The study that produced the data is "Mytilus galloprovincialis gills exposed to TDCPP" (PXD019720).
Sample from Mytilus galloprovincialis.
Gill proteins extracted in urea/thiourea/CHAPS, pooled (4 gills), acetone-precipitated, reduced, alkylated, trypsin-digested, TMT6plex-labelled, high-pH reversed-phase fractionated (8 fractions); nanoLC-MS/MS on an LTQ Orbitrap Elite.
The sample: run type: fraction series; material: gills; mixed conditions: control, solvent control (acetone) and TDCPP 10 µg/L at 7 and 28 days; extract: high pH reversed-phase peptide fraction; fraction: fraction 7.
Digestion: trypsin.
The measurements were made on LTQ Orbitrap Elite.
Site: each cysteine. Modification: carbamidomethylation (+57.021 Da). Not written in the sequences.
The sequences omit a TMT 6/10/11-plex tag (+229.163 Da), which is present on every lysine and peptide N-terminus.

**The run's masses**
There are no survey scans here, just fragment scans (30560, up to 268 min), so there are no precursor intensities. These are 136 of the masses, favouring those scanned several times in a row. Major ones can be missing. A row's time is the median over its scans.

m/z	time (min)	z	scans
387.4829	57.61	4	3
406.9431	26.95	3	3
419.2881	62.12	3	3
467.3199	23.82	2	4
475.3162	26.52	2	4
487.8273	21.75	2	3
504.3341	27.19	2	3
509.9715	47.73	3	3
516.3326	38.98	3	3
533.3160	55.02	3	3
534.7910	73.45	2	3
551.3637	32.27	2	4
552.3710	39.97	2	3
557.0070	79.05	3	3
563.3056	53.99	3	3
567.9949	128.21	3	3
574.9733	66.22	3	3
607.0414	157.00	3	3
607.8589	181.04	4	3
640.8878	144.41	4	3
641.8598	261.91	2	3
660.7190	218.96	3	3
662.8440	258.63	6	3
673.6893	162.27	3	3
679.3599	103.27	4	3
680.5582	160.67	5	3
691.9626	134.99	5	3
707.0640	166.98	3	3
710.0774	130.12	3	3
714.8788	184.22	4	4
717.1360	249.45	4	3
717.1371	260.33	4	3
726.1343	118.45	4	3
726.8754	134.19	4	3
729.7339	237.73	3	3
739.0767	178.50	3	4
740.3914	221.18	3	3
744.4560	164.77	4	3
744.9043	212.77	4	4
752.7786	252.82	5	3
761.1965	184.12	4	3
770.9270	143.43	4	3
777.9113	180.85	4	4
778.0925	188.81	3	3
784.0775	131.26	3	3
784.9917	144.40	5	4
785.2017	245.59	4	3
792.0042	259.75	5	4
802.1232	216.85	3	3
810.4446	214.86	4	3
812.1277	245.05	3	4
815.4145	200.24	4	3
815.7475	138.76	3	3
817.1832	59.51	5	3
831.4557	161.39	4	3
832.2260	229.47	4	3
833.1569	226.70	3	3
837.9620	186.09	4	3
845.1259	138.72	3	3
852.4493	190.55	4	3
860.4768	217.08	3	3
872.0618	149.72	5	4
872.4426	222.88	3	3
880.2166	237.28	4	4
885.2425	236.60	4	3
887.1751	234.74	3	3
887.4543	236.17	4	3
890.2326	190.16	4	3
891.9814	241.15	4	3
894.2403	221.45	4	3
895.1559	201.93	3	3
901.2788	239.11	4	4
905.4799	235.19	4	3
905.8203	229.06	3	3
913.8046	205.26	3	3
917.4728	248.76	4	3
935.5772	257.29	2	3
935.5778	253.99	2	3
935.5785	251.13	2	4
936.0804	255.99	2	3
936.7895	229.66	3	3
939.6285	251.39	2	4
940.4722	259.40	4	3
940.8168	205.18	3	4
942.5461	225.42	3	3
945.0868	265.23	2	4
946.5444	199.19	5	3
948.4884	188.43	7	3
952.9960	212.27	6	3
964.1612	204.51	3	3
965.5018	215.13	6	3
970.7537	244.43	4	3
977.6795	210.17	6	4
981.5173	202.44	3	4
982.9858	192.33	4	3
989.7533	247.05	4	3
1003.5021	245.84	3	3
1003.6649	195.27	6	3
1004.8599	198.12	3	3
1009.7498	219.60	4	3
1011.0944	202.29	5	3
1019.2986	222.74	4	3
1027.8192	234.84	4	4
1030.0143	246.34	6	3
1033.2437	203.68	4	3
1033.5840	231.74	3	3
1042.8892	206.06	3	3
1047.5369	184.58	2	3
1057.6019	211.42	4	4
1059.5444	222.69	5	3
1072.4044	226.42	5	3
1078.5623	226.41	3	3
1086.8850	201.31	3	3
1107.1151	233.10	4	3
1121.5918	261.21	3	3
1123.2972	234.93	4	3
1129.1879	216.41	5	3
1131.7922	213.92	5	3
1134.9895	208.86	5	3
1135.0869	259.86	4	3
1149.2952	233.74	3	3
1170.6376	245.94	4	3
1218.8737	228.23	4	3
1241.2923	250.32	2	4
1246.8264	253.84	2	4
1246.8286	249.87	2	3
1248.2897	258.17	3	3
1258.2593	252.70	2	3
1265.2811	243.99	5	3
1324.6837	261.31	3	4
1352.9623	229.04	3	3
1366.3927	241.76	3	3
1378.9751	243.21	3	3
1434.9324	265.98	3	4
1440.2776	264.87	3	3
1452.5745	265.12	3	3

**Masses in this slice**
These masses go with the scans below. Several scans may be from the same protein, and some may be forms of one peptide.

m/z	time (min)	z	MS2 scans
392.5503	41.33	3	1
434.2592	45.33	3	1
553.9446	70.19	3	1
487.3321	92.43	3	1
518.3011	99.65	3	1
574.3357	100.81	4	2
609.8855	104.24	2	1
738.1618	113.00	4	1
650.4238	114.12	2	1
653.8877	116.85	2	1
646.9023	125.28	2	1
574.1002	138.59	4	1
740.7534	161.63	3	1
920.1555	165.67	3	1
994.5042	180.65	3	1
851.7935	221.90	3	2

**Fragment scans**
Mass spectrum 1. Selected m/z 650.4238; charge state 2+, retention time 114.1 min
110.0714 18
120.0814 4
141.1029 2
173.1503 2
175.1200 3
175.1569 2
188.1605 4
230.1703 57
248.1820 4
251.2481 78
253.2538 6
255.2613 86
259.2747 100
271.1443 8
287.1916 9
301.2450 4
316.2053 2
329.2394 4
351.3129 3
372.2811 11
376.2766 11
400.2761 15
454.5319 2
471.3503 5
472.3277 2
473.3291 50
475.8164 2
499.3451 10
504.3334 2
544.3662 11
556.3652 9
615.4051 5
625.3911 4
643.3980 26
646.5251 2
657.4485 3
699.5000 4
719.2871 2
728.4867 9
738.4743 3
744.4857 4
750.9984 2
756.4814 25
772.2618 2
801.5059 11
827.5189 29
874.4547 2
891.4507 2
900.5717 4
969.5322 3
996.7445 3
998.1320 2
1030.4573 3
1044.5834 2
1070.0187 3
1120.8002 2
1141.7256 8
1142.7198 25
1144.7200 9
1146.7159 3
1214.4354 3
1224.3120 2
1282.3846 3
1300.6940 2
First choice: GLVGSLAPK
Match confidence: very high
Protein: Dehydrogenase/reductase SDR family member 4 (MGAL_10B089677, A0A8B6C2Q4)
Peak identities: 376.2766 is y1; 473.3291 is y2; 544.3662 is y3; 657.4485 is y4; 744.4857 is y5; 801.5059 is y6; 900.5717 is y7; 287.1916 is b1; 400.2761 is b2; 499.3451 is b3; 556.3652 is b4; 643.3980 is b5; 756.4814 is b6; 827.5189 is b7; 625.3911 is b5-H2O; 738.4743 is b6-H2O; 372.2811 is a2; 471.3503 is a3; 615.4051 is a5; 728.4867 is a6; 230.1703 is whole tag

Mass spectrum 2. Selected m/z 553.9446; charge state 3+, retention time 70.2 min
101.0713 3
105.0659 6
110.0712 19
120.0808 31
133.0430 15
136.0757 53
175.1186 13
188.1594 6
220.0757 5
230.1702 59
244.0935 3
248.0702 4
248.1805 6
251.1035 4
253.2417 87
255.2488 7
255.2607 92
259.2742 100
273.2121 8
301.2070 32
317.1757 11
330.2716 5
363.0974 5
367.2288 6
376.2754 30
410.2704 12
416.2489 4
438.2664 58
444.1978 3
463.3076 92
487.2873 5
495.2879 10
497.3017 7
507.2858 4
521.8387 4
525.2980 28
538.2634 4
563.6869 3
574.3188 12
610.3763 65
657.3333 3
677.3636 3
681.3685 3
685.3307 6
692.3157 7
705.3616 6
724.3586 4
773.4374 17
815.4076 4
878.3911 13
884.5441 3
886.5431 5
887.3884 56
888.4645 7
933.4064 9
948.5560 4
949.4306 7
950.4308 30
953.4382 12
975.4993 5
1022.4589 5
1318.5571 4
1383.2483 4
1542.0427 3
First choice: AHSCSDYFSK
Match confidence: very high
Protein: Uncharacterized protein (MGAL_10B002870, A0A8B6CS92)
Peak identities: 376.2754 is y1; 463.3076 is y2; 610.3763 is y3; 773.4374 is y4; 888.4645 is y5; 975.4993 is y6; 301.2070 is b1; 438.2664 is b2; 525.2980 is b3; 685.3307 is b4; 887.3884 is b6; 444.1978 is b6²⁺; 507.2858 is b3-H2O; 273.2121 is a1; 410.2704 is a2; 497.3017 is a3; 657.3333 is a4; 220.0757 is int. SC-CO; 248.0702 is int. SC; 363.0974 is int. CSD; 110.0712 is H immonium; 120.0808 is F immonium; 133.0430 is C(cam) immonium; 136.0757 is Y immonium; 230.1702 is whole tag

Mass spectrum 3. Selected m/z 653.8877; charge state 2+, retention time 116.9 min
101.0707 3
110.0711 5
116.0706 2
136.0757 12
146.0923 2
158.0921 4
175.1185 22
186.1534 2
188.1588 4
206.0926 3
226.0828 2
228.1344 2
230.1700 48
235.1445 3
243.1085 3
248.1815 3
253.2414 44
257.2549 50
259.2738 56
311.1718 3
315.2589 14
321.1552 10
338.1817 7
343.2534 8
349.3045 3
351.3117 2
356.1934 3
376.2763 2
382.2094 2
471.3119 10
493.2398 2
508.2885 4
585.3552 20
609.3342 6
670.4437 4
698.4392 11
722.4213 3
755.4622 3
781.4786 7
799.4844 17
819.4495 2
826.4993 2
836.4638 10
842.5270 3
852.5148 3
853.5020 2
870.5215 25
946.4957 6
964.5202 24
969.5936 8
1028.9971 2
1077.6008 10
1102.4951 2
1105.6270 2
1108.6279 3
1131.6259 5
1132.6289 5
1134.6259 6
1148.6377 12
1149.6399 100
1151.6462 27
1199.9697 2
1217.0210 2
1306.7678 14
First choice: IQNLTAVYR
Match confidence: very high
Protein: Filamin (MGAL_10B000650, A0A8B6DL76)
Peak identities: 175.1185 is y1; 338.1817 is y2; 508.2885 is y4; 609.3342 is y5; 722.4213 is y6; 836.4638 is y7; 964.5202 is y8; 343.2534 is b1; 471.3119 is b2; 585.3552 is b3; 698.4392 is b4; 799.4844 is b5; 870.5215 is b6; 969.5936 is b7; 158.0921 is y1-NH3; 321.1552 is y2-NH3; 781.4786 is b5-H2O; 852.5148 is b6-H2O; 853.5020 is b6-NH3; 315.2589 is a1; 670.4437 is a4; 842.5270 is a6; 1306.7678 is p; 356.1934 is int. QNL; 101.0707 is Q immonium; 136.0757 is Y immonium; 230.1700 is whole tag

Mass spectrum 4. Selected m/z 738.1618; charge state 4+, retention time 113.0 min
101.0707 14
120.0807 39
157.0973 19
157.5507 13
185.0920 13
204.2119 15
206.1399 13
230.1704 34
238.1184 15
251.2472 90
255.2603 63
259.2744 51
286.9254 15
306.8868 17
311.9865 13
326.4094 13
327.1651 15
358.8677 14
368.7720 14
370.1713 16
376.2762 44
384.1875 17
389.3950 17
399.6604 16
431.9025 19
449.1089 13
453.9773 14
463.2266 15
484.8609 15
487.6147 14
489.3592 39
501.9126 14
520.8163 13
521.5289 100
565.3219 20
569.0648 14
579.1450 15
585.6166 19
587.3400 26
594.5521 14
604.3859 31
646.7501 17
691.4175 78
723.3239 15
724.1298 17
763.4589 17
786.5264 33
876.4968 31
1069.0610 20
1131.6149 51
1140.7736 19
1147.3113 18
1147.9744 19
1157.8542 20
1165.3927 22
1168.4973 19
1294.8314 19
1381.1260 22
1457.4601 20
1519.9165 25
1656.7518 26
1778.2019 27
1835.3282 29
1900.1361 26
First choice: KAQPSSQSTIFGGAPSANASDLK
Match confidence: high
Protein: Microtubule-associated protein Jupiter (MGAL_10B036561, A0A8B6CE16)
Peak identities: 376.2762 is y1; 489.3592 is y2; 604.3859 is y3; 691.4175 is y4; 876.4968 is y6; 1131.6149 is y9; 786.5264 is b3; 327.1651 is int. APSA; 370.1713 is int. PSAN; 384.1875 is int. AQPS; 101.0707 is Q immonium; 120.0807 is F immonium; 230.1704 is whole tag

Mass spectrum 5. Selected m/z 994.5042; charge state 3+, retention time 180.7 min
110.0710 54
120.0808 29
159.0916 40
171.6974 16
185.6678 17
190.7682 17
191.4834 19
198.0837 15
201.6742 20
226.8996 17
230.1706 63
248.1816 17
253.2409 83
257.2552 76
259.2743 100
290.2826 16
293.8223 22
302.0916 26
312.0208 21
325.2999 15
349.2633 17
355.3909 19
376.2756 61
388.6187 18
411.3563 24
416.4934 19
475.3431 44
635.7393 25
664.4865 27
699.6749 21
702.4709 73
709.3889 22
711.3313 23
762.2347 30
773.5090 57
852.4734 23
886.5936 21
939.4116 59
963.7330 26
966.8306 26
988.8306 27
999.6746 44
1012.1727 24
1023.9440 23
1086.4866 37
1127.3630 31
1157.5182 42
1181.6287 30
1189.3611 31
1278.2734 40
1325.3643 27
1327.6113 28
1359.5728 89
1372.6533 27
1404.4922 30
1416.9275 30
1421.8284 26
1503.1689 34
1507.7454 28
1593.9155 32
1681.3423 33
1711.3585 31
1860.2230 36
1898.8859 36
First choice: YGTCNNFASDWQDGHLLANLVK
Match confidence: very high
Protein: Filamin (MGAL_10B000650, A0A8B6DL76)
Peak identities: 376.2756 is y1; 475.3431 is y2; 702.4709 is y4; 773.5090 is y5; 886.5936 is y6; 999.6746 is y7; 711.3313 is b4; 939.4116 is b6; 1086.4866 is b7; 1157.5182 is b8; 1359.5728 is b10; 988.8306 is p-NH3³⁺; 110.0710 is H immonium; 120.0808 is F immonium; 159.0916 is W immonium; 230.1706 is whole tag

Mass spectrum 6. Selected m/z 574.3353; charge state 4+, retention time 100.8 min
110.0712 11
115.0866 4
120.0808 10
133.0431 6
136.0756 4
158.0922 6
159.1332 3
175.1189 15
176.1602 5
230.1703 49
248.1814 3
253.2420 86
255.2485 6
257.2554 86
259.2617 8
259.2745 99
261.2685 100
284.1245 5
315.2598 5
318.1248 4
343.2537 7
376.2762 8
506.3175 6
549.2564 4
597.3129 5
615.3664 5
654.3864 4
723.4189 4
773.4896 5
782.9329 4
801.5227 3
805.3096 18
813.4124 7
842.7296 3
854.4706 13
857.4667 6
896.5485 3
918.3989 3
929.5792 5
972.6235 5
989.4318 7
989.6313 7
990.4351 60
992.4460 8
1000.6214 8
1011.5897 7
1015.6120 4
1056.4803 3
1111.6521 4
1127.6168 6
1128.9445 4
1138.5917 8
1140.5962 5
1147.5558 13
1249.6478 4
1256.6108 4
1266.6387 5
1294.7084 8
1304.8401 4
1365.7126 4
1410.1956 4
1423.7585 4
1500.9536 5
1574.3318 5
First choice: KADVGAPADGKFQFR
Match confidence: high
Protein: Small subunit ribosomal protein S10e (MGAL_10B009147, A0A8B6F519)
Peak identities: 175.1189 is y1; 597.3129 is y4; 1011.5897 is y6; 1294.7084 is y9; 773.4896 is b3; 929.5792 is b5; 1000.6214 is b6; 158.0922 is y1-NH3; 972.6235 is a6; 120.0808 is F immonium; 230.1703 is whole tag

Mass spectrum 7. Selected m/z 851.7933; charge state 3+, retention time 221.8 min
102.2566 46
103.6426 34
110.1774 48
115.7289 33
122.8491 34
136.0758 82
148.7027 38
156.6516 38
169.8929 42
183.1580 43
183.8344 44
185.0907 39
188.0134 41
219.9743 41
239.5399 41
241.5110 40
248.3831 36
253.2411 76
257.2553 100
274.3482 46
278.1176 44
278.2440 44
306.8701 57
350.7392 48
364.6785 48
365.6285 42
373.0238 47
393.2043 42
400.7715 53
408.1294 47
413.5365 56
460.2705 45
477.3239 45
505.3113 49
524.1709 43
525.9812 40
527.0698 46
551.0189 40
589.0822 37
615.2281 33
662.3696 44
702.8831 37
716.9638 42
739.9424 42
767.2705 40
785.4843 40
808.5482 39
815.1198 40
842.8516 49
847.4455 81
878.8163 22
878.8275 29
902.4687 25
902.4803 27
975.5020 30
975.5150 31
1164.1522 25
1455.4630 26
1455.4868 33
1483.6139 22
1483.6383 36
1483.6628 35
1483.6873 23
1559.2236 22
First choice: no peptide assigned

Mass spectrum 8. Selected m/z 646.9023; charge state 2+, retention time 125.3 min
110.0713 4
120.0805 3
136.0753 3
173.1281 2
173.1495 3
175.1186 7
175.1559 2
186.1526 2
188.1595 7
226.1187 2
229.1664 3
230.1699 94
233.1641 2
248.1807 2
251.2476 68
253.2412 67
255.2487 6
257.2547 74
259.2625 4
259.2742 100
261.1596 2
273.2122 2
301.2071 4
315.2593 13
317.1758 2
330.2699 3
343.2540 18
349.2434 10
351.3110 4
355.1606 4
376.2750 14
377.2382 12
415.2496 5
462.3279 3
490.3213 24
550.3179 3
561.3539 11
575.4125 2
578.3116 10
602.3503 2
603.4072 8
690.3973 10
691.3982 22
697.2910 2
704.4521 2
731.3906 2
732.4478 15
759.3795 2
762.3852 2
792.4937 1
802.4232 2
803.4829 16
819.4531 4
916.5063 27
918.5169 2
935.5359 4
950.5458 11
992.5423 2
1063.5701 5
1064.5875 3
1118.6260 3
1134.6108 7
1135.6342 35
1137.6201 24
First choice: LFIEANK
Match confidence: very high
Protein: Uncharacterized protein (MGAL_10B013252, A0A8B6GPB5)
Peak identities: 376.2750 is y1; 561.3539 is y3; 690.3973 is y4; 950.5458 is y6; 343.2540 is b1; 490.3213 is b2; 603.4072 is b3; 732.4478 is b4; 803.4829 is b5; 315.2593 is a1; 462.3279 is a2; 575.4125 is a3; 704.4521 is a4; 120.0805 is F immonium; 230.1699 is whole tag

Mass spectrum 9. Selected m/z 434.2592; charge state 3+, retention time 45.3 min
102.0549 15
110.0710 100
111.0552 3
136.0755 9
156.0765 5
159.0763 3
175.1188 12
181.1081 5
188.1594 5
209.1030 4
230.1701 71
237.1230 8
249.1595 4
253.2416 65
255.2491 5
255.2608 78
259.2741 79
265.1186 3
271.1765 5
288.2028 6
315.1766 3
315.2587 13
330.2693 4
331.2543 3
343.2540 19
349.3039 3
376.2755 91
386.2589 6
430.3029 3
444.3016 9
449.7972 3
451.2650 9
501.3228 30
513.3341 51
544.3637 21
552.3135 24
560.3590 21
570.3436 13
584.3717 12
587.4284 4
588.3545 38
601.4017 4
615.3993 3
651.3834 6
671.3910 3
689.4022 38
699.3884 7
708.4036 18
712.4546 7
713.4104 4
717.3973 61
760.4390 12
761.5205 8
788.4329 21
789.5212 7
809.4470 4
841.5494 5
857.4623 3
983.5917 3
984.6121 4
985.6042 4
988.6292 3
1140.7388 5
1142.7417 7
First choice: LTGSEAHK
Match confidence: very high
Protein: T-complex protein 1 subunit epsilon (MGAL_10B076912, A0A8B6BGH3)
Peak identities: 376.2755 is y1; 513.3341 is y2; 584.3717 is y3; 713.4104 is y4; 857.4623 is y6; 343.2540 is b1; 444.3016 is b2; 501.3228 is b3; 588.3545 is b4; 717.3973 is b5; 788.4329 is b6; 570.3436 is b4-H2O; 699.3884 is b5-H2O; 315.2587 is a1; 560.3590 is a4; 689.4022 is a5; 760.4390 is a6; 159.0763 is int. TG; 181.1081 is int. AH-CO; 209.1030 is int. AH; 102.0549 is E immonium; 110.0710 is H immonium; 230.1701 is whole tag

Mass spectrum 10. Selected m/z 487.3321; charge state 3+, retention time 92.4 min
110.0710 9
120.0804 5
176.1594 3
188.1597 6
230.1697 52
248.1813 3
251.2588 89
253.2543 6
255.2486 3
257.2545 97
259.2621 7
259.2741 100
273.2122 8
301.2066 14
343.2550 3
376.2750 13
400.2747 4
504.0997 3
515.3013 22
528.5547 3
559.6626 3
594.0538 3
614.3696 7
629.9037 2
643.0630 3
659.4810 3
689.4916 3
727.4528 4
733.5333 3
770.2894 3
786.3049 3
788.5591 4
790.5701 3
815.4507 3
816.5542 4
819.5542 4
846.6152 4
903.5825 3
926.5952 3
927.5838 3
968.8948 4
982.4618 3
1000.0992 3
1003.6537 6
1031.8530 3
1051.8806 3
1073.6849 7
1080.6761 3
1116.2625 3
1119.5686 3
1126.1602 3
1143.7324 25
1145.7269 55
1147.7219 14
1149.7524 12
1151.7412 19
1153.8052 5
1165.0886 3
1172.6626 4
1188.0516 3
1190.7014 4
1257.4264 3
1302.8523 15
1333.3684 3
First choice: AVDVLKK
Match confidence: high
Protein: Dehydrogenase/reductase SDR family member 4 (MGAL_10B089677, A0A8B6C2Q4)
Peak identities: 376.2750 is y1; 733.5333 is y2; 846.6152 is y3; 301.2066 is b1; 400.2747 is b2; 515.3013 is b3; 614.3696 is b4; 727.4528 is b5; 273.2122 is a1; 230.1697 is whole tag

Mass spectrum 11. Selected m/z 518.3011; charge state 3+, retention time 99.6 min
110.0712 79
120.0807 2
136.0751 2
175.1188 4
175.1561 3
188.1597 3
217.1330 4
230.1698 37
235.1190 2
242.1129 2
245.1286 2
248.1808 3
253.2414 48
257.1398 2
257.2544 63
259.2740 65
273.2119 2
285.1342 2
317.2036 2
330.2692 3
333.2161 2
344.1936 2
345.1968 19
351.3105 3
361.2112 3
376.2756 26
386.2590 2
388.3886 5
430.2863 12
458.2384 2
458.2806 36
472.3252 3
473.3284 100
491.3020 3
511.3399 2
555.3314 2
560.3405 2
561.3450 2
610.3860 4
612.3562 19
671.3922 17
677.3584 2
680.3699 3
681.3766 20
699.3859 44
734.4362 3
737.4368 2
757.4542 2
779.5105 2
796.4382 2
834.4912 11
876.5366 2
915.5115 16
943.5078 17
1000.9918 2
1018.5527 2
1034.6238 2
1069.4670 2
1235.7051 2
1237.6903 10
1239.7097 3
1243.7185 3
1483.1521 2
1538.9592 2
First choice: DIPGSPFHPK
Match confidence: very high
Protein: Filamin (MGAL_10B000650, A0A8B6DL76)
Peak identities: 376.2756 is y1; 473.3284 is y2; 610.3860 is y3; 757.4542 is y4; 345.1968 is b1; 458.2806 is b2; 555.3314 is b3; 612.3562 is b4; 699.3859 is b5; 796.4382 is b6; 943.5078 is b7; 681.3766 is b5-H2O; 317.2036 is a1; 430.2863 is a2; 671.3922 is a5; 915.5115 is a7; 217.1330 is int. PF-CO; 235.1190 is int. HP; 242.1129 is int. PGS; 245.1286 is int. PF; 257.1398 is int. FH-CO; 285.1342 is int. FH; 110.0712 is H immonium; 120.0807 is F immonium; 230.1698 is whole tag

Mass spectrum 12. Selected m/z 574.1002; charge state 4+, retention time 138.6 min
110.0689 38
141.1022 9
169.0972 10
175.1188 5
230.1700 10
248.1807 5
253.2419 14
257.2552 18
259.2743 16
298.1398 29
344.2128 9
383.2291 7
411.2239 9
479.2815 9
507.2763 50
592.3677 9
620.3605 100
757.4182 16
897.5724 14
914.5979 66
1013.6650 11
First choice: NYLHLPAEIVPATLKR
Match confidence: high
Protein: Small subunit ribosomal protein S10e (MGAL_10B009147, A0A8B6F519)
Peak identities: 175.1188 is y1; 914.5979 is y6; 1013.6650 is y7; 344.2128 is b1; 507.2763 is b2; 620.3605 is b3; 757.4182 is b4; 897.5724 is y6-NH3; 479.2815 is a2; 592.3677 is a3; 141.1022 is int. PA-CO; 169.0972 is int. PA; 298.1398 is int. PAE; 383.2291 is int. PATL; 411.2239 is int. LPAE; 110.0689 is H immonium; 230.1700 is whole tag

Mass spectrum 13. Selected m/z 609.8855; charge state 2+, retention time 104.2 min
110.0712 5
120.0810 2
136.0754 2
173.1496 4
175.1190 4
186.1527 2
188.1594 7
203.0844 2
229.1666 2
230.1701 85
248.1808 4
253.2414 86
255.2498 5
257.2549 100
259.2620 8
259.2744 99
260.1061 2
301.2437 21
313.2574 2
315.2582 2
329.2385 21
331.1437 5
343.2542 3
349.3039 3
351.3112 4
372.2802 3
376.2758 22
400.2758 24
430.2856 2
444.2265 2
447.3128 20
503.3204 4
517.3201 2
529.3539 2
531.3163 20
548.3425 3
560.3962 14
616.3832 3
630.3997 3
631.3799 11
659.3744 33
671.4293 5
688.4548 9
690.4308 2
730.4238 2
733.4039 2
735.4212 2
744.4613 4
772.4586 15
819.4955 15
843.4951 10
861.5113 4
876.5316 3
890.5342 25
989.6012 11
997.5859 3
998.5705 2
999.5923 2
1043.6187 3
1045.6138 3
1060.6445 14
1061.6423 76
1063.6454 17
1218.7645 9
First choice: VAMQLAK
Match confidence: high
Protein: Filamin (MGAL_10B000650, A0A8B6DL76)
Peak identities: 376.2758 is y1; 447.3128 is y2; 560.3962 is y3; 688.4548 is y4; 819.4955 is y5; 890.5342 is y6; 329.2385 is b1; 400.2758 is b2; 531.3163 is b3; 659.3744 is b4; 772.4586 is b5; 843.4951 is b6; 430.2856 is y2-NH3; 671.4293 is y4-NH3; 301.2437 is a1; 372.2802 is a2; 503.3204 is a3; 631.3799 is a4; 744.4613 is a5; 1218.7645 is p; 331.1437 is int. AMQ; 444.2265 is int. AMQL; 230.1701 is whole tag

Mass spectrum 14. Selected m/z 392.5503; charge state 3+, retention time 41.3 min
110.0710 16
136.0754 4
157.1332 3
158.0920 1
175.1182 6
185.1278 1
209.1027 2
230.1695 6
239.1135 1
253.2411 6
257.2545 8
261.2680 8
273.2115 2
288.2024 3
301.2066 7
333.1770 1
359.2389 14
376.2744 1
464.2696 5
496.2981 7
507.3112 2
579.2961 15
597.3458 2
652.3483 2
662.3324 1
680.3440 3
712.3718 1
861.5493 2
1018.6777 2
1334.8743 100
First choice: AYDTHAIR
Match confidence: very high
Protein: Filamin (MGAL_10B000650, A0A8B6DL76)
Peak identities: 175.1182 is y1; 288.2024 is y2; 359.2389 is y3; 496.2981 is y4; 597.3458 is y5; 712.3718 is y6; 301.2066 is b1; 464.2696 is b2; 579.2961 is b3; 680.3440 is b4; 158.0920 is y1-NH3; 662.3324 is b4-H2O; 273.2115 is a1; 652.3483 is a4; 110.0710 is H immonium; 136.0754 is Y immonium; 230.1695 is whole tag

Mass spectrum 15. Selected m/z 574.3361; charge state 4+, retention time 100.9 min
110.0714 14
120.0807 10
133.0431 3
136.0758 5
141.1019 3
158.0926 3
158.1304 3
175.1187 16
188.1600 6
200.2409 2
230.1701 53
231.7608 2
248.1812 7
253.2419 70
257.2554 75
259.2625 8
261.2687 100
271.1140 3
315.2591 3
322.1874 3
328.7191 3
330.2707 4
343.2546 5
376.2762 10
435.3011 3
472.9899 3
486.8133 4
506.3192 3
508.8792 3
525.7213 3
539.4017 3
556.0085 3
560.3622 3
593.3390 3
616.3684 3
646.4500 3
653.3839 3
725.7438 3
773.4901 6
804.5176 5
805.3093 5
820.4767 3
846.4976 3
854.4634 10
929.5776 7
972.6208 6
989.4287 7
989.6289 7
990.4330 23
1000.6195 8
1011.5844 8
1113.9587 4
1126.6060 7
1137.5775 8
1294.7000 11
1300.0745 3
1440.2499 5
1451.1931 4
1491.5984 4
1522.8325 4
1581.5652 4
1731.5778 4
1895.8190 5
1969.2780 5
Same precursor as scan 6 and at about the same time. Shared peaks include that scan's b3, b5, b6, y1, y6 and y9.
First choice: KADVGAPADGKFQFR
Match confidence: high
Protein: Small subunit ribosomal protein S10e (MGAL_10B009147, A0A8B6F519)
Peak identities: 175.1187 is y1; 322.1874 is y2; 1011.5844 is y6; 1126.6060 is y7; 1294.7000 is y9; 854.4634 is y14²⁺; 773.4901 is b3; 929.5776 is b5; 1000.6195 is b6; 158.0926 is y1-NH3; 972.6208 is a6; 120.0807 is F immonium; 230.1701 is whole tag

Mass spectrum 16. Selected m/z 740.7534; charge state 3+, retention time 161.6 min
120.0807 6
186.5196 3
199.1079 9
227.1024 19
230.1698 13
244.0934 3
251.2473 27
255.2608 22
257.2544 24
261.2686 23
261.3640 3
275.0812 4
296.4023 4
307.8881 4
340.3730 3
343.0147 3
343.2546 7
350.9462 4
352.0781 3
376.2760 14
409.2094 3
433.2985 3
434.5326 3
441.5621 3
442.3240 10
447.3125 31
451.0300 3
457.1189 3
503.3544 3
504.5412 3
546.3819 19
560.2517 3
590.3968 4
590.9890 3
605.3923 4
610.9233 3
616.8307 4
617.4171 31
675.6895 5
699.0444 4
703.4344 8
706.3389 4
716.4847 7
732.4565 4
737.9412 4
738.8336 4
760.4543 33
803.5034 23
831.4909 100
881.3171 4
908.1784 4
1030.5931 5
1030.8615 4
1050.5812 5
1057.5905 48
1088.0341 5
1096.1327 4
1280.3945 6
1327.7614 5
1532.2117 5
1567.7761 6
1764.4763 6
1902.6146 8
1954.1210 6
First choice: IVFGGGAPEISCSVAVAK
Match confidence: very high
Protein: T-complex protein 1 subunit epsilon (MGAL_10B076912, A0A8B6BGH3)
Peak identities: 376.2760 is y1; 447.3125 is y2; 546.3819 is y3; 617.4171 is y4; 716.4847 is y5; 1050.5812 is y8; 343.2546 is b1; 442.3240 is b2; 703.4344 is b5; 760.4543 is b6; 831.4909 is b7; 1057.5905 is b9; 732.4565 is a6; 199.1079 is int. PE-CO; 227.1024 is int. PE; 120.0807 is F immonium; 230.1698 is whole tag

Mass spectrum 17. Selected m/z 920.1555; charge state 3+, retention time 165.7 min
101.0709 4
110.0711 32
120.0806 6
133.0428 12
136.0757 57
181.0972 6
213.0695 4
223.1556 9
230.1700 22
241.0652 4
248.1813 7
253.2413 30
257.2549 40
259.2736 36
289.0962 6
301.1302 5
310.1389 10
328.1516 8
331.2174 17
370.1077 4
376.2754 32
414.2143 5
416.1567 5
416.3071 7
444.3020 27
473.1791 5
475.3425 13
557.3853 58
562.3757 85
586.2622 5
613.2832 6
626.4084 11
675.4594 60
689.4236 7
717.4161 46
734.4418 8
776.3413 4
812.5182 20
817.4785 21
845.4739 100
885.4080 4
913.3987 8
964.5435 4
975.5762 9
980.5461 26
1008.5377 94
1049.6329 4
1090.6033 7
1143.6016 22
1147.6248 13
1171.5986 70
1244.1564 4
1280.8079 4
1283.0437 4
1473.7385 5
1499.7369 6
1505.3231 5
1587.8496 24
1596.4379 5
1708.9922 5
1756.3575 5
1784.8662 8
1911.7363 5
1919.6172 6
First choice: TILCQYYPTEIGDYHISVK
Match confidence: very high
Protein: Filamin (MGAL_10B000650, A0A8B6DL76)
Peak identities: 376.2754 is y1; 475.3425 is y2; 562.3757 is y3; 675.4594 is y4; 812.5182 is y5; 975.5762 is y6; 1090.6033 is y7; 1147.6248 is y8; 1587.8496 is y12; 331.2174 is b1; 444.3020 is b2; 557.3853 is b3; 717.4161 is b4; 845.4739 is b5; 1008.5377 is b6; 1171.5986 is b7; 416.3071 is a2; 689.4236 is a4; 817.4785 is a5; 980.5461 is a6; 1143.6016 is a7; 289.0962 is int. CQ; 301.1302 is int. YH; 310.1389 is int. PTE-H2O; 328.1516 is int. PTE; 414.2143 is int. YHI; 416.1567 is int. DYH; 473.1791 is int. GDYH; 613.2832 is int. PTEIGD; 101.0709 is Q immonium; 110.0711 is H immonium; 133.0428 is C(cam) immonium; 136.0757 is Y immonium; 230.1700 is whole tag

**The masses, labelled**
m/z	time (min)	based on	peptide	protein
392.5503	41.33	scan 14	AYDTHAIR	Filamin (A0A8B6DL76)
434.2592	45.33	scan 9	LTGSEAHK	T-complex protein 1 subunit epsilon (A0A8B6BGH3)
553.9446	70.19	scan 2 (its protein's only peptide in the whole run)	AHSCSDYFSK	Uncharacterized protein (A0A8B6CS92) (rests on one peptide)
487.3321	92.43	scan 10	AVDVLKK	Dehydrogenase/reductase SDR family member 4 (A0A8B6C2Q4)
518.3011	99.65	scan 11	DIPGSPFHPK	Filamin (A0A8B6DL76)
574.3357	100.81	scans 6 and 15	KADVGAPADGKFQFR	Small subunit ribosomal protein S10e (A0A8B6F519)
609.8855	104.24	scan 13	VAMQLAK	Filamin (A0A8B6DL76)
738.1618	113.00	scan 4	KAQPSSQSTIFGGAPSANASDLK	Microtubule-associated protein Jupiter (A0A8B6CE16)
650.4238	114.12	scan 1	GLVGSLAPK	Dehydrogenase/reductase SDR family member 4 (A0A8B6C2Q4)
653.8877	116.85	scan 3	IQNLTAVYR	Filamin (A0A8B6DL76)
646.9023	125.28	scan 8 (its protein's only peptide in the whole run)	LFIEANK	Uncharacterized protein (A0A8B6GPB5) (rests on one peptide)
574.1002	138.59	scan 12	NYLHLPAEIVPATLKR	Small subunit ribosomal protein S10e (A0A8B6F519)
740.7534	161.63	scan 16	IVFGGGAPEISCSVAVAK	T-complex protein 1 subunit epsilon (A0A8B6BGH3)
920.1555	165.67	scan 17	TILCQYYPTEIGDYHISVK	Filamin (A0A8B6DL76)
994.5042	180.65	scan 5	YGTCNNFASDWQDGHLLANLVK	Filamin (A0A8B6DL76)
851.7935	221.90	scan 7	not assigned	-

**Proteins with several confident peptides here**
- Scans 1 and 10: 2 peptides of Dehydrogenase/reductase SDR family member 4 (MGAL_10B089677, A0A8B6C2Q4). These scans cover residues 65-71 and 188-196 of its 271 residues.
- Scans 3, 5, 11, 13, 14 and 17: 6 peptides of Filamin (MGAL_10B000650, A0A8B6DL76). These scans cover residues 198-204, 256-277, 476-484, 883-890, 1623-1632 and 1984-2002 of its 2050 residues.
- Scans 6, 12 and 15: 2 peptides of Small subunit ribosomal protein S10e (MGAL_10B009147, A0A8B6F519). These scans cover residues 99-114 and 156-170 of its 183 residues.
- Scans 9 and 16: 2 peptides of T-complex protein 1 subunit epsilon (MGAL_10B076912, A0A8B6BGH3). These scans cover residues 28-35 and 418-435 of its 541 residues.